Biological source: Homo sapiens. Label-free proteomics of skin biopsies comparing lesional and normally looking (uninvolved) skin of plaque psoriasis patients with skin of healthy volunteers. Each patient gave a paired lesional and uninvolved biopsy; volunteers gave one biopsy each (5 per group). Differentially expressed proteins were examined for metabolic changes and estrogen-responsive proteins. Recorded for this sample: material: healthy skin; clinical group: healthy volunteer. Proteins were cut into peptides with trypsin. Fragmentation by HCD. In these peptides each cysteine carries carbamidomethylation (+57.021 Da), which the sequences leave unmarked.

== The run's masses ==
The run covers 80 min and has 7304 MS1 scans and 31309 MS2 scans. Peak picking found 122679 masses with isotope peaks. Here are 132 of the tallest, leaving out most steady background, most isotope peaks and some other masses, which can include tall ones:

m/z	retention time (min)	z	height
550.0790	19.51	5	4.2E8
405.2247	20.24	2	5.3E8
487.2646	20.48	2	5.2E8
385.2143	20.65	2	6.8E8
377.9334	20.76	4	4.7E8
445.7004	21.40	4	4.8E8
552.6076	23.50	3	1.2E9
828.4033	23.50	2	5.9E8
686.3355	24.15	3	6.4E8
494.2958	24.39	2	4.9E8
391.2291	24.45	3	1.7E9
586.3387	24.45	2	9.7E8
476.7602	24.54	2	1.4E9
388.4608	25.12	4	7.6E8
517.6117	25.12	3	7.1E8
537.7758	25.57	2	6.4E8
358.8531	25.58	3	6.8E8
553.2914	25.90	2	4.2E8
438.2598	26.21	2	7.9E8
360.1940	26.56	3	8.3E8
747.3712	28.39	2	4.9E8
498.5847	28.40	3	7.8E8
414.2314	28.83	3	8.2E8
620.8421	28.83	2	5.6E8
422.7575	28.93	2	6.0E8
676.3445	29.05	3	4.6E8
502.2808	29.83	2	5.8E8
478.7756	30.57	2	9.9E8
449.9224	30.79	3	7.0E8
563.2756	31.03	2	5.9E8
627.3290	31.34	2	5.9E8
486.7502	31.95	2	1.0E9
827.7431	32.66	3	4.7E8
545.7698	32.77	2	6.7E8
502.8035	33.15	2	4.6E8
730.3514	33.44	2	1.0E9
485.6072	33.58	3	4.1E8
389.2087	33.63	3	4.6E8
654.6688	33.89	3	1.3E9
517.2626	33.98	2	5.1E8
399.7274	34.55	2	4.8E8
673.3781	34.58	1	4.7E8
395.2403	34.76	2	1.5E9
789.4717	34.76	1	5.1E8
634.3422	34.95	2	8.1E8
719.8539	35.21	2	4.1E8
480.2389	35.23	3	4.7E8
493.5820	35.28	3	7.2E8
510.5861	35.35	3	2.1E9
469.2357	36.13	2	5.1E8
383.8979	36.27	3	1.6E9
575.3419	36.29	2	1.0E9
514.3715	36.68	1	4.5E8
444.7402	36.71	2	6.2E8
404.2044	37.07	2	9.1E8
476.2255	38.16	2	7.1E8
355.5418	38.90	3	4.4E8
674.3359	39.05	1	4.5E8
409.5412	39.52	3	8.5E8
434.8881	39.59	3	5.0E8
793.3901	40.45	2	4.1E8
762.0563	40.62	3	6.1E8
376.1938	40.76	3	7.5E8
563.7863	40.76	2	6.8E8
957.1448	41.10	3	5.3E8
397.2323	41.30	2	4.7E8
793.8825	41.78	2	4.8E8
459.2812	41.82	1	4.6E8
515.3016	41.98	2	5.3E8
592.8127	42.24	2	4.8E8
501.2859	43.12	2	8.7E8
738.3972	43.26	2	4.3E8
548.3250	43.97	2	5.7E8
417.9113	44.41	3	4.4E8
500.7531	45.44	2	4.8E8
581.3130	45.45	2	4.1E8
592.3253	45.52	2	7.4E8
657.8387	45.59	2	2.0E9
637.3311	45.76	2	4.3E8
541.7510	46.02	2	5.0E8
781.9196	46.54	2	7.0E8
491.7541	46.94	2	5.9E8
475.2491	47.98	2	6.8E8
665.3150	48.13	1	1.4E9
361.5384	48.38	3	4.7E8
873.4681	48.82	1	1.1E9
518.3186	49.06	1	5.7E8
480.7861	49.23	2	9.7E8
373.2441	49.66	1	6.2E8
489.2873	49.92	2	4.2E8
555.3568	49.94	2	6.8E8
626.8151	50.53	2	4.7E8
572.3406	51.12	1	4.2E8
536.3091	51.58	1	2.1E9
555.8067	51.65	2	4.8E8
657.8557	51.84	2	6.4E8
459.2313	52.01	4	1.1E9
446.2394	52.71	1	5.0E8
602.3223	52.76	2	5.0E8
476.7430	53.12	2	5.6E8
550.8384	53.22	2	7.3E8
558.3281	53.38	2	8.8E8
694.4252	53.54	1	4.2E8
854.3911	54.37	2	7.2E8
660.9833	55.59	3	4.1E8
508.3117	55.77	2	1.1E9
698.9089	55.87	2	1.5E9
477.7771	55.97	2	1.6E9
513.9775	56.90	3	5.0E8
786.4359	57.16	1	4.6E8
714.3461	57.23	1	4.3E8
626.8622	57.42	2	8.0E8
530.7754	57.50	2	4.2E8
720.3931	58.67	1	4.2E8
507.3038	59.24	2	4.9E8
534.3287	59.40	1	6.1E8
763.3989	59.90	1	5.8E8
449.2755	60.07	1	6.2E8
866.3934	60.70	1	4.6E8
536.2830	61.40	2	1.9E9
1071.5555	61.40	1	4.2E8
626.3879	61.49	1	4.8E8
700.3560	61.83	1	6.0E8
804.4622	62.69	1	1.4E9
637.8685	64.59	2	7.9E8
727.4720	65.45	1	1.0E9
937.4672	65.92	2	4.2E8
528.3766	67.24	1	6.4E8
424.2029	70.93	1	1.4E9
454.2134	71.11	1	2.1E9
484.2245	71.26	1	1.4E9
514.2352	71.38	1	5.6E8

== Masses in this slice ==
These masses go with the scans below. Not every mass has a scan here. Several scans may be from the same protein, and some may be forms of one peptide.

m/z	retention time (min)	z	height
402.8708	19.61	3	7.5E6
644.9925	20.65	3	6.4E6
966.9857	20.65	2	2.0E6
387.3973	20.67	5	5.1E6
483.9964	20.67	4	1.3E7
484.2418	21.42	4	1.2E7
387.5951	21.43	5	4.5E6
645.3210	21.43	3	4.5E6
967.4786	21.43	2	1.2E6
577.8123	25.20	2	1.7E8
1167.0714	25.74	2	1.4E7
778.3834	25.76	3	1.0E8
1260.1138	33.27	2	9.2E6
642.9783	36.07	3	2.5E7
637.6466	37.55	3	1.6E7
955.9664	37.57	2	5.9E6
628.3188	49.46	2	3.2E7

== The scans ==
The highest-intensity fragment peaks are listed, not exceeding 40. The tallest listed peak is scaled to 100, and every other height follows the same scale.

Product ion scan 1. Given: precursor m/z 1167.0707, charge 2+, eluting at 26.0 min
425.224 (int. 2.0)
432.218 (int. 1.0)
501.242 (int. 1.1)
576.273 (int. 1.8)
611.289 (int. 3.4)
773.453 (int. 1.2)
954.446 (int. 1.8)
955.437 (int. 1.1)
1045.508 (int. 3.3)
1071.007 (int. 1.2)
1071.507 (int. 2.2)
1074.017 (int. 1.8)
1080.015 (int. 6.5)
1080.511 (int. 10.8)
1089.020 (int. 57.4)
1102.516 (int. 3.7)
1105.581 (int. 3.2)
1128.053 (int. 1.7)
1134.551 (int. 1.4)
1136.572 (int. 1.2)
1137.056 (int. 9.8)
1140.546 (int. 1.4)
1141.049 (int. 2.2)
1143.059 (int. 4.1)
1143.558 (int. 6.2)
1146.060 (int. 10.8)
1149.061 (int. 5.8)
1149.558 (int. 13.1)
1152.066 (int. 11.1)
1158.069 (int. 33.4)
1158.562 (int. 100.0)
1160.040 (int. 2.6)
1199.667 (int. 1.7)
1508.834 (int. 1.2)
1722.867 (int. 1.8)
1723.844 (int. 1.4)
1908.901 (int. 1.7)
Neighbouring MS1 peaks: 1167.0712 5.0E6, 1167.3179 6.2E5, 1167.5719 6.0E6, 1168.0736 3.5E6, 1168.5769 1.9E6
Assigned peaks:
- y4, 432.22
- y6 +GS, 576.27
- y19, 1722.87
- y21 +GE, 1908.90
- y24++ +GPN, 1089.02
- b4, 425.22
- b6 +GE, 611.29
- b11, 954.45
- b24++, 1080.02
- y5-H2O, 501.24
- y24-NH3++, 1080.51
- b24-H2O++, 1071.01
- b24-NH3++, 1071.51
- parent-H2O++, 1158.07
- parent-NH3++, 1158.56
Likeliest peptide: RGPNGEAGSAGPP[Oxidation]GPP[Oxidation]GLRGSP[Oxidation]GSR
Estimated probability: 0.25
Runners-up: RGPNGEAGSAGP[Oxidation]P[Oxidation]GPPGLRGSP[Oxidation]GSR [0.05]
Protein: Collagen alpha-2(I) chain (COL1A2, P08123), if the peptide is right

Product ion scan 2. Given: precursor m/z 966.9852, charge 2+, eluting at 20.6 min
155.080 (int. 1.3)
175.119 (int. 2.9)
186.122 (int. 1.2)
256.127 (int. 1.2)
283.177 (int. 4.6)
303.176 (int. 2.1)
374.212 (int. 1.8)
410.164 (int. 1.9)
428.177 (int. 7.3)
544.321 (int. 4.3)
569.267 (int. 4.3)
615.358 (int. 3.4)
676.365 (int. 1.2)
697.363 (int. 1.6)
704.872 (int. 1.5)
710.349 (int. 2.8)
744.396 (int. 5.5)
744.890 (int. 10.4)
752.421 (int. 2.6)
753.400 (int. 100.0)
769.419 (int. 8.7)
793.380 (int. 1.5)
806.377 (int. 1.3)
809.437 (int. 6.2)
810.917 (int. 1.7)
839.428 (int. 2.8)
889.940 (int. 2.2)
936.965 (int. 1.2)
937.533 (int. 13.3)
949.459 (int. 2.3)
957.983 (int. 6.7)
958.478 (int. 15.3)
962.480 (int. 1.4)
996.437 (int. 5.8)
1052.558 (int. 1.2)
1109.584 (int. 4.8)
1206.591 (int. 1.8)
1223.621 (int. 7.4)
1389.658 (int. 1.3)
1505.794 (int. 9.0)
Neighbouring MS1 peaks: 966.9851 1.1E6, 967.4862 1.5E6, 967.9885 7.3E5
Assigned peaks:
- y1 +R, 175.12
- y3 +GA, 303.18
- y4 +A, 374.21
- y6 +GL, 544.32
- y7 +A, 615.36
- y8 +H, 752.42
- y9 +G, 809.44
- y10 +K, 937.53
- y11 +D, 1052.56
- y12 +G, 1109.58
- y13 +N, 1223.62
- y14++ +K, 676.37
- y15++ +G, 704.87
- y16 +P, 1505.79
- y16++, 753.40
- y17++ +D, 810.92
- y18++ +G, 839.43
- y19++ +T, 889.94
- b2 +GP, 155.08
- b3 +T, 256.13
- b5 +GD, 428.18
- b8 +PGK, 710.35
- b11 +NGD, 996.44
- b15, 1389.66
- y13-NH3, 1206.59
- y16-H2O++, 744.40
- y16-NH3++, 744.89
- b5-H2O, 410.16
- b9-H2O, 806.38
- parent-H2O++, 957.98
- parent-NH3++, 958.48
- internal GK, 186.12
- internal PGK, 283.18
- internal PGKNGD, 569.27
Likeliest peptide: GPTGDPGKNGDKGHAGLAGAR
Estimated probability: 0.99
Runners-up: nothing close
Protein: Collagen alpha-2(I) chain (COL1A2, P08123)

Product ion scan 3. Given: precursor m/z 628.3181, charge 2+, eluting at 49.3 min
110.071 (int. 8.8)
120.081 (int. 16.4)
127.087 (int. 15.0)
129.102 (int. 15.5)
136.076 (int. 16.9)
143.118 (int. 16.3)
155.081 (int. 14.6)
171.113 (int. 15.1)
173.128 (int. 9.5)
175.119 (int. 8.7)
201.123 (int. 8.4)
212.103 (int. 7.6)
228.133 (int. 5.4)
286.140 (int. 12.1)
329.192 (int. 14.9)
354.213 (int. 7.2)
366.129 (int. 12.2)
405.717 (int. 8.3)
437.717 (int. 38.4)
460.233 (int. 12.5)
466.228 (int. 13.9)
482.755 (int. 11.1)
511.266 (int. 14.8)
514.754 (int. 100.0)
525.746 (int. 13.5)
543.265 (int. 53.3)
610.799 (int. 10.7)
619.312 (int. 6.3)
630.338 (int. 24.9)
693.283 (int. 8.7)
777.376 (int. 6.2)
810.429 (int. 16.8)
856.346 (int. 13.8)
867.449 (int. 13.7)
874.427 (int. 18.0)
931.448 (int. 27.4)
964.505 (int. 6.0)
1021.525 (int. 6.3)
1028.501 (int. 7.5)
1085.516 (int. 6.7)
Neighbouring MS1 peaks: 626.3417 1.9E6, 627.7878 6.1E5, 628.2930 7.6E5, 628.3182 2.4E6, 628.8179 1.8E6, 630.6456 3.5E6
Assigned peaks:
- y1 +R, 175.12
- y3 +GP, 329.19
- y4 +M, 460.23
- y6 +GL, 630.34
- y7 +M[Oxidation], 777.38
- y8 +P, 874.43
- y8++, 437.72
- y9 +G, 931.45
- y9++, 466.23
- y10 +P, 1028.50
- y10++, 514.75
- y11 +G, 1085.52
- y11++, 543.27
- b2 +GL, 171.11
- b3 +G, 228.13
- y8-CH4SO, 810.43
- y8-CH4SO++, 405.72
- y9-CH4SO, 867.45
- y10-CH4SO, 964.51
- y10-CH4SO++, 482.76
- y11-CH4SO, 1021.53
- y11-CH4SO++, 511.27
- a2, 143.12
- parent-H2O++, 619.31
- internal GP-CO, 127.09
- internal GP, 155.08
- internal GPG, 212.10
Likeliest peptide: GLGPGPM[Oxidation]GLMGPR
Estimated probability: 0.95
Runners-up: nothing close
Protein: Collagen alpha-2(I) chain (COL1A2, P08123)

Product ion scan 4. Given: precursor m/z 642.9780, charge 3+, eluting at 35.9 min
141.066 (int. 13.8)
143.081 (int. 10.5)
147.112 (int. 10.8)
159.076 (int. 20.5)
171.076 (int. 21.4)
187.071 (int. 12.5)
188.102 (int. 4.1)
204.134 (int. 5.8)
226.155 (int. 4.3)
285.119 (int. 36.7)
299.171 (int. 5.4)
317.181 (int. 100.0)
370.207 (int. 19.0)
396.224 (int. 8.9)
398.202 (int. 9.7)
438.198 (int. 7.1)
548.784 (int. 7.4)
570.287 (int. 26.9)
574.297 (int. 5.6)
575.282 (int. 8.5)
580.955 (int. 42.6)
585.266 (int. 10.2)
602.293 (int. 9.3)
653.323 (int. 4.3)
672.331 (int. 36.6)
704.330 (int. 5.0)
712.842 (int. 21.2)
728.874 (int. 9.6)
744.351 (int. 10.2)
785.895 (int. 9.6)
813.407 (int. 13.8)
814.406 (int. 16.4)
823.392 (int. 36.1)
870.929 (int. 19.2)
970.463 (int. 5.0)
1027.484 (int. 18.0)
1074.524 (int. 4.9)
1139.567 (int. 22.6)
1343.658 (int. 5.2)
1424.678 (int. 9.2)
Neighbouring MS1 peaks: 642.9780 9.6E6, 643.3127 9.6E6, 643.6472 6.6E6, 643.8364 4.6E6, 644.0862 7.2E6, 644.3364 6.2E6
Assigned peaks:
- y1 +K, 147.11
- y2 +G, 204.13
- y3 +P[Oxidation], 317.18
- y8, 744.35
- y12, 1139.57
- y12++, 570.29
- y14 +GF, 1343.66
- y14++, 672.33
- y15++ +I, 728.87
- y16++ +N, 785.90
- y17++ +G, 814.41
- y18++ +P[Oxidation], 870.93
- y18+++, 580.96
- b2 +GE, 187.07
- y3-H2O, 299.17
- a2, 159.08
- internal P[Oxidation]G-CO, 143.08
- internal P[Oxidation]G, 171.08
- internal PK, 226.16
- internal P[Oxidation]GN, 285.12
- internal P[Oxidation]GPK, 396.22
- internal P[Oxidation]GNI, 398.20
- internal P[Oxidation]GNIGF, 602.29
Likeliest peptide: GEP[Oxidation]GNIGFP[Oxidation]GPKGPTGDP[Oxidation]GK
Estimated probability: 0.70
Runners-up: nothing close
Protein: Collagen alpha-2(I) chain (COL1A2, P08123), if the peptide is right

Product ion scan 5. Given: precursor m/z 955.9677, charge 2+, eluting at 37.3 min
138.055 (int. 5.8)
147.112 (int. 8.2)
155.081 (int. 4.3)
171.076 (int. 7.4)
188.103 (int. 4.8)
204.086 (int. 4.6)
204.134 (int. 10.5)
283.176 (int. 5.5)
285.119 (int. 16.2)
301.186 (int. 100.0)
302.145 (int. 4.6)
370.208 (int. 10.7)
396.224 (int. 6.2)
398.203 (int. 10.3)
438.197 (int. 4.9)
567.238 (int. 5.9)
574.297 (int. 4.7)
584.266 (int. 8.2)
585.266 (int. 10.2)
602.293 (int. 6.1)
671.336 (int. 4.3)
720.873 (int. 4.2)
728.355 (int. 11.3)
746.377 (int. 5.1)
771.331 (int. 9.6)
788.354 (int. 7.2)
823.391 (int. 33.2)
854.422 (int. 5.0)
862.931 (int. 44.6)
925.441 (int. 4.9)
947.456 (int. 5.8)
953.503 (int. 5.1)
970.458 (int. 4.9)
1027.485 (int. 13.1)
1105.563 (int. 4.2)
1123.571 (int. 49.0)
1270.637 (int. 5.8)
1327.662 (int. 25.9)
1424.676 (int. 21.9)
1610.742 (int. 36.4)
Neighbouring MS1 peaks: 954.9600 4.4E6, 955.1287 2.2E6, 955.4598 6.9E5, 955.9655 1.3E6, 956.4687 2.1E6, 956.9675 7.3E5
Assigned peaks:
- y1 +K, 147.11
- y2 +G, 204.13
- y3 +P, 301.19
- y7, 671.34
- y8 +G, 728.36
- y10 +PK, 953.50
- y12 +P[Oxidation]G, 1123.57
- y13 +F, 1270.64
- y14 +G, 1327.66
- y15++ +I, 720.87
- y18++ +P[Oxidation]GN, 862.93
- b6, 584.27
- b8 +GF, 788.35
- b17, 1610.74
- y3-H2O, 283.18
- y4-H2O, 398.20
- y12-H2O, 1105.56
- y18-NH3++, 854.42
- b6-NH3, 567.24
- b8-NH3, 771.33
- parent-NH3++, 947.46
- internal GP, 155.08
- internal P[Oxidation]G, 171.08
- internal P[Oxidation]GN, 285.12
- internal P[Oxidation]GPK, 396.22
- internal P[Oxidation]GNIGF, 602.29
Likeliest peptide: GEP[Oxidation]GNIGFP[Oxidation]GPKGPTGDPGK
Estimated probability: 0.70
Runners-up: nothing close
Protein: Collagen alpha-2(I) chain (COL1A2, P08123), if the peptide is right

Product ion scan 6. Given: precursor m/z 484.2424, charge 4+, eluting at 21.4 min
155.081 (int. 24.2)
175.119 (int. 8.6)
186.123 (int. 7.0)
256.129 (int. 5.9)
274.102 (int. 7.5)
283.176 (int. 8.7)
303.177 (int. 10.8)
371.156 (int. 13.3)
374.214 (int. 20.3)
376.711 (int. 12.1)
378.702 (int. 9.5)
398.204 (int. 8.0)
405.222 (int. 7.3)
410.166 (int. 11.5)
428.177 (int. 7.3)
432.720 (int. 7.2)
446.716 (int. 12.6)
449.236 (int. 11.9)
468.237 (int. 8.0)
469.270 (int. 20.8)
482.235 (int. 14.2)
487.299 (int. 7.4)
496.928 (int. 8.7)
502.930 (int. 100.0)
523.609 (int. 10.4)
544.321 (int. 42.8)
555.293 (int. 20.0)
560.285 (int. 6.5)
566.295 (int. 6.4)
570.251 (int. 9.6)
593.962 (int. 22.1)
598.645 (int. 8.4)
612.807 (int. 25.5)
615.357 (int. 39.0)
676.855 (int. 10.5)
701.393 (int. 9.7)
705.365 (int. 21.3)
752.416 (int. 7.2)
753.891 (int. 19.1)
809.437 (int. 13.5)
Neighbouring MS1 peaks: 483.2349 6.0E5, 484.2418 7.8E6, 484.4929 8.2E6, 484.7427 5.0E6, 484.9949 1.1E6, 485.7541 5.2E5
Against scan 2, this peptide measures about 0.98 Da heavier. Recurring here: that scan's b5, y1, y3, y4, y6, y7, y8 and y9. Shifted by that mass, divided by the ion's charge: that scan's y14++ to 676.86, y15++ to 705.37, y16++ to 753.89.
Assigned peaks:
- y1 +R, 175.12
- y3 +GA, 303.18
- y4 +A, 374.21
- y5 +L, 487.30
- y6 +G, 544.32
- y7 +A, 615.36
- y8 +H, 752.42
- y8++, 376.71
- y9 +G, 809.44
- y9++, 405.22
- y10++ +K, 469.27
- y12++ +GD, 555.29
- y13++ +N[Deamidated], 612.81
- y14++ +K, 676.86
- y15++ +G, 705.37
- y16++ +P, 753.89
- y16+++, 502.93
- y18+++ +GD, 560.29
- y19+++ +T, 593.96
- b2 +GP, 155.08
- b3 +T, 256.13
- b5 +GD, 428.18
- b5-H2O, 410.17
- internal GK, 186.12
- internal TGD, 274.10
- internal PGK, 283.18
- internal PTGD, 371.16
- internal DPGK, 398.20
- internal PGKN[Deamidated]GD, 570.25
Likeliest peptide: GPTGDPGKN[Deamidated]GDKGHAGLAGAR
Estimated probability: 0.99
Runners-up: nothing close
Protein: Collagen alpha-2(I) chain (COL1A2, P08123)

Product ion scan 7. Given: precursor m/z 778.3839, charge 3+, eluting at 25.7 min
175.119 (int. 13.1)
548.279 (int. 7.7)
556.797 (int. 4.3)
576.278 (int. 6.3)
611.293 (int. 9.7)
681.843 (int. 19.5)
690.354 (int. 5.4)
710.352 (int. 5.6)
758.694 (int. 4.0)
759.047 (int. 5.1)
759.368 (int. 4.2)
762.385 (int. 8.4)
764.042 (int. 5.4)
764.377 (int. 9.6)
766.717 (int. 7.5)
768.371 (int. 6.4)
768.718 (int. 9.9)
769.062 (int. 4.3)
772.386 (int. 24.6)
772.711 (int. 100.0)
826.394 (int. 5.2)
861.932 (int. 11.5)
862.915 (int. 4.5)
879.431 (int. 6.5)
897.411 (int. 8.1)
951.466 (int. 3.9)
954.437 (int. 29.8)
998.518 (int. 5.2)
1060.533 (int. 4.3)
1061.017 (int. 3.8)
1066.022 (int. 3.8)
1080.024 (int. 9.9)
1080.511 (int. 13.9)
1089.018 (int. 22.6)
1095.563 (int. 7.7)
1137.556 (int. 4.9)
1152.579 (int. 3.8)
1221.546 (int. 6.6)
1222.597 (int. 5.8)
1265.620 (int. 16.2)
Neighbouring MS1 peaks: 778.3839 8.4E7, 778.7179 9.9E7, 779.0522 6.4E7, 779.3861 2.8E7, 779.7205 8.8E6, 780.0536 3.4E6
Assigned peaks:
- y1 +R, 175.12
- y6, 576.28
- y11++, 556.80
- y14++ +PP[Oxidation]G, 690.35
- y19++, 861.93
- y24++, 1089.02
- b6, 611.29
- b9 +AGS, 826.39
- b10 +A, 897.41
- b11 +G, 954.44
- b14 +PP[Oxidation]G, 1221.55
- b19++, 879.43
- b21++ +GS, 951.47
- b24++ +P[Oxidation]GS, 1080.02
- y10-NH3, 998.52
- y11-NH3, 1095.56
- y11-NH3++, 548.28
- y12-NH3, 1152.58
- y13-NH3, 1265.62
- y14-NH3++, 681.84
- y15-NH3++, 710.35
- y24-NH3++, 1080.51
- parent-H2O+++, 772.39
- parent-NH3+++, 772.71
Likeliest peptide: RGPNGEAGSAGPP[Oxidation]GPP[Oxidation]GLRGSP[Oxidation]GSR
Estimated probability: 0.35
Runners-up: nothing close
Protein: Collagen alpha-2(I) chain (COL1A2, P08123), if the peptide is right

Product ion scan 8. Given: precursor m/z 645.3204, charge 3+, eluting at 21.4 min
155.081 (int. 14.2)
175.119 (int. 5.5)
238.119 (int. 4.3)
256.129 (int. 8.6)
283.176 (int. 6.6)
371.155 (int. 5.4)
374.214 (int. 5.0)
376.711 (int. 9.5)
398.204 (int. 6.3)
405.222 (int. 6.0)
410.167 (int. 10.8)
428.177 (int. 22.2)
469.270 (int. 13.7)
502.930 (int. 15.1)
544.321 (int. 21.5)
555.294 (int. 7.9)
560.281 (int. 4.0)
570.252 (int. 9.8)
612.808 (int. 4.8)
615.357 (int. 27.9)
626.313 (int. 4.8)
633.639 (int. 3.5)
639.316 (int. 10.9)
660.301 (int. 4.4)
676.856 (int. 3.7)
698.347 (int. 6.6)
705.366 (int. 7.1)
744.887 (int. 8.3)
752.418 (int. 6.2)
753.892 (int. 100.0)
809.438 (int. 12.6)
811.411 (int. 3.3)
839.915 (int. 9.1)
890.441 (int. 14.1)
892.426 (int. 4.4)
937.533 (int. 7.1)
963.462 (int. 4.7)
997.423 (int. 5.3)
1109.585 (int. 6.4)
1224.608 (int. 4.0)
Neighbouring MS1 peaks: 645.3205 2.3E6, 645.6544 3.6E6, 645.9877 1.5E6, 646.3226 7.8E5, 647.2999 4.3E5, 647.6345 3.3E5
The same neutral mass as scan 6, in a different charge state and at about the same time. Recurring here: that scan's y9++, y10++, y12++, y13++, y14++, y15++, y16++ and y18+++.
Assigned peaks:
- y1 +R, 175.12
- y4 +AGA, 374.21
- y6 +GL, 544.32
- y7 +A, 615.36
- y8 +H, 752.42
- y8++, 376.71
- y9 +G, 809.44
- y9++, 405.22
- y10 +K, 937.53
- y10++, 469.27
- y12 +GD, 1109.59
- y12++, 555.29
- y13 +N[Deamidated], 1224.61
- y13++, 612.81
- y14++ +K, 676.86
- y15++ +G, 705.37
- y16++ +P, 753.89
- y17++ +D, 811.41
- y18++ +G, 839.92
- y18+++, 560.28
- y19++ +T, 890.44
- y20+++ +P, 626.31
- b2 +GP, 155.08
- b3 +T, 256.13
- b5 +GD, 428.18
- b11, 997.42
- b14++ +KGH, 660.30
- y16-H2O++, 744.89
- b3-H2O, 238.12
- b5-H2O, 410.17
- parent-H2O+++, 639.32
- internal PGK, 283.18
- internal PTGD, 371.16
- internal DPGK, 398.20
- internal PGKN[Deamidated]GD, 570.25
Likeliest peptide: GPTGDPGKN[Deamidated]GDKGHAGLAGAR
Estimated probability: 0.99
Runners-up: nothing close
Protein: Collagen alpha-2(I) chain (COL1A2, P08123)

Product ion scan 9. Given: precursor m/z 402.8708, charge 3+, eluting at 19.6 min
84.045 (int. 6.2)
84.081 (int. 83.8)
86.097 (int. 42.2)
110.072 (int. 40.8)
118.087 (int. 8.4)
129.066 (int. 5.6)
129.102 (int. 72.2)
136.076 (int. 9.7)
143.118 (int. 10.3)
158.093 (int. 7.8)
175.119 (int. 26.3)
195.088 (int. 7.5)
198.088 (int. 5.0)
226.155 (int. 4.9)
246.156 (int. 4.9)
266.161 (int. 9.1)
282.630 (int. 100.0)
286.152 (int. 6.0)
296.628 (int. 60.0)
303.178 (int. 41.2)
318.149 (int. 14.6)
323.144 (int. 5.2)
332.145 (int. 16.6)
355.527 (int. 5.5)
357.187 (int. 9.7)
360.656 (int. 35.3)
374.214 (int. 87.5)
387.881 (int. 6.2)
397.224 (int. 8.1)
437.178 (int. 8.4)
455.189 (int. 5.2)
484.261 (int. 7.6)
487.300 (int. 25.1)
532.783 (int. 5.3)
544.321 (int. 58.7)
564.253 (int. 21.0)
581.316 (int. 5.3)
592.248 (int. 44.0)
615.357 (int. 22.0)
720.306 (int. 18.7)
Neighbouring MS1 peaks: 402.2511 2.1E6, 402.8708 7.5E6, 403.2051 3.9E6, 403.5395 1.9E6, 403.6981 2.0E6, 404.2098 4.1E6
Relative to scan 2, the neutral mass is about 726.37 Da lighter. Recurring here: that scan's y1, y3, y4, y6 and y7.
Assigned peaks:
- y1 +R, 175.12
- y2 +A, 246.16
- y3 +G, 303.18
- y4 +A, 374.21
- y5 +L, 487.30
- y6 +G, 544.32
- y7 +A, 615.36
- b5, 455.19
- b6 +H, 592.25
- b6++, 296.63
- b7++ +A, 332.15
- b8 +G, 720.31
- b8++, 360.66
- y1-NH3, 158.09
- y3-NH3, 286.15
- y4-NH3, 357.19
- b5-H2O, 437.18
- b7-H2O++, 323.14
- a6, 564.25
- internal AG, 129.07
- internal GH, 195.09
- immonium K-NH3, 84.08
- immonium L/I, 86.10
- immonium H, 110.07
Likeliest peptide: N[Ammonia-loss]GDKGHAGLAGAR
Estimated probability: 0.70
Runners-up: nothing close
Protein: Collagen alpha-2(I) chain (COL1A2, P08123), if the peptide is right

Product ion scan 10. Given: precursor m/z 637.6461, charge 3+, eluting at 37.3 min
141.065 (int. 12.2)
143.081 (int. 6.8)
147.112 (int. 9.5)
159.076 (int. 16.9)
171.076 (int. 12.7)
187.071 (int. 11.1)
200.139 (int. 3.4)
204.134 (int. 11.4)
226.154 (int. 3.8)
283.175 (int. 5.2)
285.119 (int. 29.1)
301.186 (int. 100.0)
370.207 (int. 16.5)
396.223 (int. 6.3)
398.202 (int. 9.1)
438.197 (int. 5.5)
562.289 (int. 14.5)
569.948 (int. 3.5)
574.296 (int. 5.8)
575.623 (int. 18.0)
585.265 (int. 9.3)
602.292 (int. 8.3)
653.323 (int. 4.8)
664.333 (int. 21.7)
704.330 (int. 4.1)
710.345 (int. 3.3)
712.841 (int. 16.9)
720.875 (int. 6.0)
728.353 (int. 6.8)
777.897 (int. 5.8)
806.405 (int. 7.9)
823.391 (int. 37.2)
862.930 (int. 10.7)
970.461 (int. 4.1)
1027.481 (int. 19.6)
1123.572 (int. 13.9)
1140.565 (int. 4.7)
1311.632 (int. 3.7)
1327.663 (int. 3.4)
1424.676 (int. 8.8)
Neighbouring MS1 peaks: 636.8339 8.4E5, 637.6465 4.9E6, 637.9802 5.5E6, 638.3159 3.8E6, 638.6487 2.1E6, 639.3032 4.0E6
Assigned peaks:
- y1 +K, 147.11
- y2 +G, 204.13
- y3 +P, 301.19
- y8, 728.35
- y12, 1123.57
- y12++, 562.29
- y14 +GF, 1327.66
- y14++, 664.33
- y15++ +I, 720.88
- y16++ +N, 777.90
- y17++ +G, 806.41
- y18++ +P[Oxidation], 862.93
- y18+++, 575.62
- b2 +GE, 187.07
- y3-H2O, 283.18
- y4-H2O, 398.20
- y7-H2O, 653.32
- y8-H2O, 710.35
- a2, 159.08
- internal P[Oxidation]G-CO, 143.08
- internal P[Oxidation]G, 171.08
- internal PK, 226.15
- internal P[Oxidation]GN, 285.12
- internal P[Oxidation]GPK, 396.22
- internal P[Oxidation]GNIGF, 602.29
Likeliest peptide: GEP[Oxidation]GNIGFP[Oxidation]GPKGPTGDPGK
Estimated probability: 0.70
Runners-up: nothing close
Protein: Collagen alpha-2(I) chain (COL1A2, P08123), if the peptide is right

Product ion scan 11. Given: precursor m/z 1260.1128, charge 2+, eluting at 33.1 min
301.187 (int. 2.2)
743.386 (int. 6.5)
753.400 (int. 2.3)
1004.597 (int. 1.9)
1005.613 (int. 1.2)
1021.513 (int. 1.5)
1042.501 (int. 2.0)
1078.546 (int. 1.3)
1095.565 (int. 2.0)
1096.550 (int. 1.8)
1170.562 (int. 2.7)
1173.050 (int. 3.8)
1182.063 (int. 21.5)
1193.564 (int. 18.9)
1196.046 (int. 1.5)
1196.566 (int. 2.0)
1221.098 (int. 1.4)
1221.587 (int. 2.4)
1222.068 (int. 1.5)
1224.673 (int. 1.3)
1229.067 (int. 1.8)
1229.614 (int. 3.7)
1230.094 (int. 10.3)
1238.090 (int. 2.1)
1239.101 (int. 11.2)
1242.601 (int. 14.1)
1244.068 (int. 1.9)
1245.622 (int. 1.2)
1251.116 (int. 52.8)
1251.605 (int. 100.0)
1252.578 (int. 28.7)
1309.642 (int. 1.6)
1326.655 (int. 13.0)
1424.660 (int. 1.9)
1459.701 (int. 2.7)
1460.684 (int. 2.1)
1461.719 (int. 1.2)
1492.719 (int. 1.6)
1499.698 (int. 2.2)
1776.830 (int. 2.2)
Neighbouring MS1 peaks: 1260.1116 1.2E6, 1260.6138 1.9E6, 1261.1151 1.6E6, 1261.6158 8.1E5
Assigned peaks:
- y7, 743.39
- y10 +P[Oxidation]GE, 1042.50
- y13 +AGR, 1326.66
- b9, 753.40
- b12 +GPN, 1021.51
- b13 +G, 1078.55
- b14 +D, 1193.56
- b20, 1776.83
- b26++, 1173.05
- y13-NH3, 1309.64
- y14-NH3, 1424.66
- b17-H2O, 1459.70
- b17-NH3, 1460.68
- parent-H2O++, 1251.12
- parent-NH3++, 1251.61
Likeliest peptide: GASGPAGVRGPNGDAGRP[Oxidation]GEP[Oxidation]GLMGPR
Estimated probability: 0.30
Runners-up: nothing close
Protein: Collagen alpha-2(I) chain (COL1A2, P08123), if the peptide is right

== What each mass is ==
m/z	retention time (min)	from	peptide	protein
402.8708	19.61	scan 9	N[Ammonia-loss]GDKGHAGLAGAR (uncertain)	COL1A2, if the peptide is right
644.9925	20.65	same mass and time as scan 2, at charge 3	GPTGDPGKNGDKGHAGLAGAR	COL1A2
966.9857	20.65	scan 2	GPTGDPGKNGDKGHAGLAGAR	COL1A2
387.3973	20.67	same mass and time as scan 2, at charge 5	GPTGDPGKNGDKGHAGLAGAR	COL1A2
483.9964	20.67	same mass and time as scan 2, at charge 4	GPTGDPGKNGDKGHAGLAGAR	COL1A2
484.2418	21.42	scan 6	GPTGDPGKN[Deamidated]GDKGHAGLAGAR	COL1A2
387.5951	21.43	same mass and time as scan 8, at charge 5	GPTGDPGKN[Deamidated]GDKGHAGLAGAR	COL1A2
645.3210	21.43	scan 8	GPTGDPGKN[Deamidated]GDKGHAGLAGAR	COL1A2
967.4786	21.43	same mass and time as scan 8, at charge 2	GPTGDPGKN[Deamidated]GDKGHAGLAGAR	COL1A2
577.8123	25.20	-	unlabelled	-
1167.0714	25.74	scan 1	RGPNGEAGSAGPP[Oxidation]GPP[Oxidation]GLRGSP[Oxidation]GSR (only a guess)	COL1A2, if the peptide is right
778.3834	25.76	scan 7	RGPNGEAGSAGPP[Oxidation]GPP[Oxidation]GLRGSP[Oxidation]GSR (only a guess)	COL1A2, if the peptide is right
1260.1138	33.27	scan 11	GASGPAGVRGPNGDAGRP[Oxidation]GEP[Oxidation]GLMGPR (only a guess)	COL1A2, if the peptide is right
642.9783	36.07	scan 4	GEP[Oxidation]GNIGFP[Oxidation]GPKGPTGDP[Oxidation]GK (uncertain)	COL1A2, if the peptide is right
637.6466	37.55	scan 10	GEP[Oxidation]GNIGFP[Oxidation]GPKGPTGDPGK (uncertain)	COL1A2, if the peptide is right
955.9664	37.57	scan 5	GEP[Oxidation]GNIGFP[Oxidation]GPKGPTGDPGK (uncertain)	COL1A2, if the peptide is right
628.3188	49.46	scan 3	GLGPGPM[Oxidation]GLMGPR	COL1A2

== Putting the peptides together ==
- Scans 2, 3, 6 and 8: 2 peptides of Collagen alpha-2(I) chain (COL1A2, P08123). These scans cover residues 87-99 and 499-519 of its 1366 residues. Scans 1, 4, 5, 7, 9, 10 and 11 may belong here too.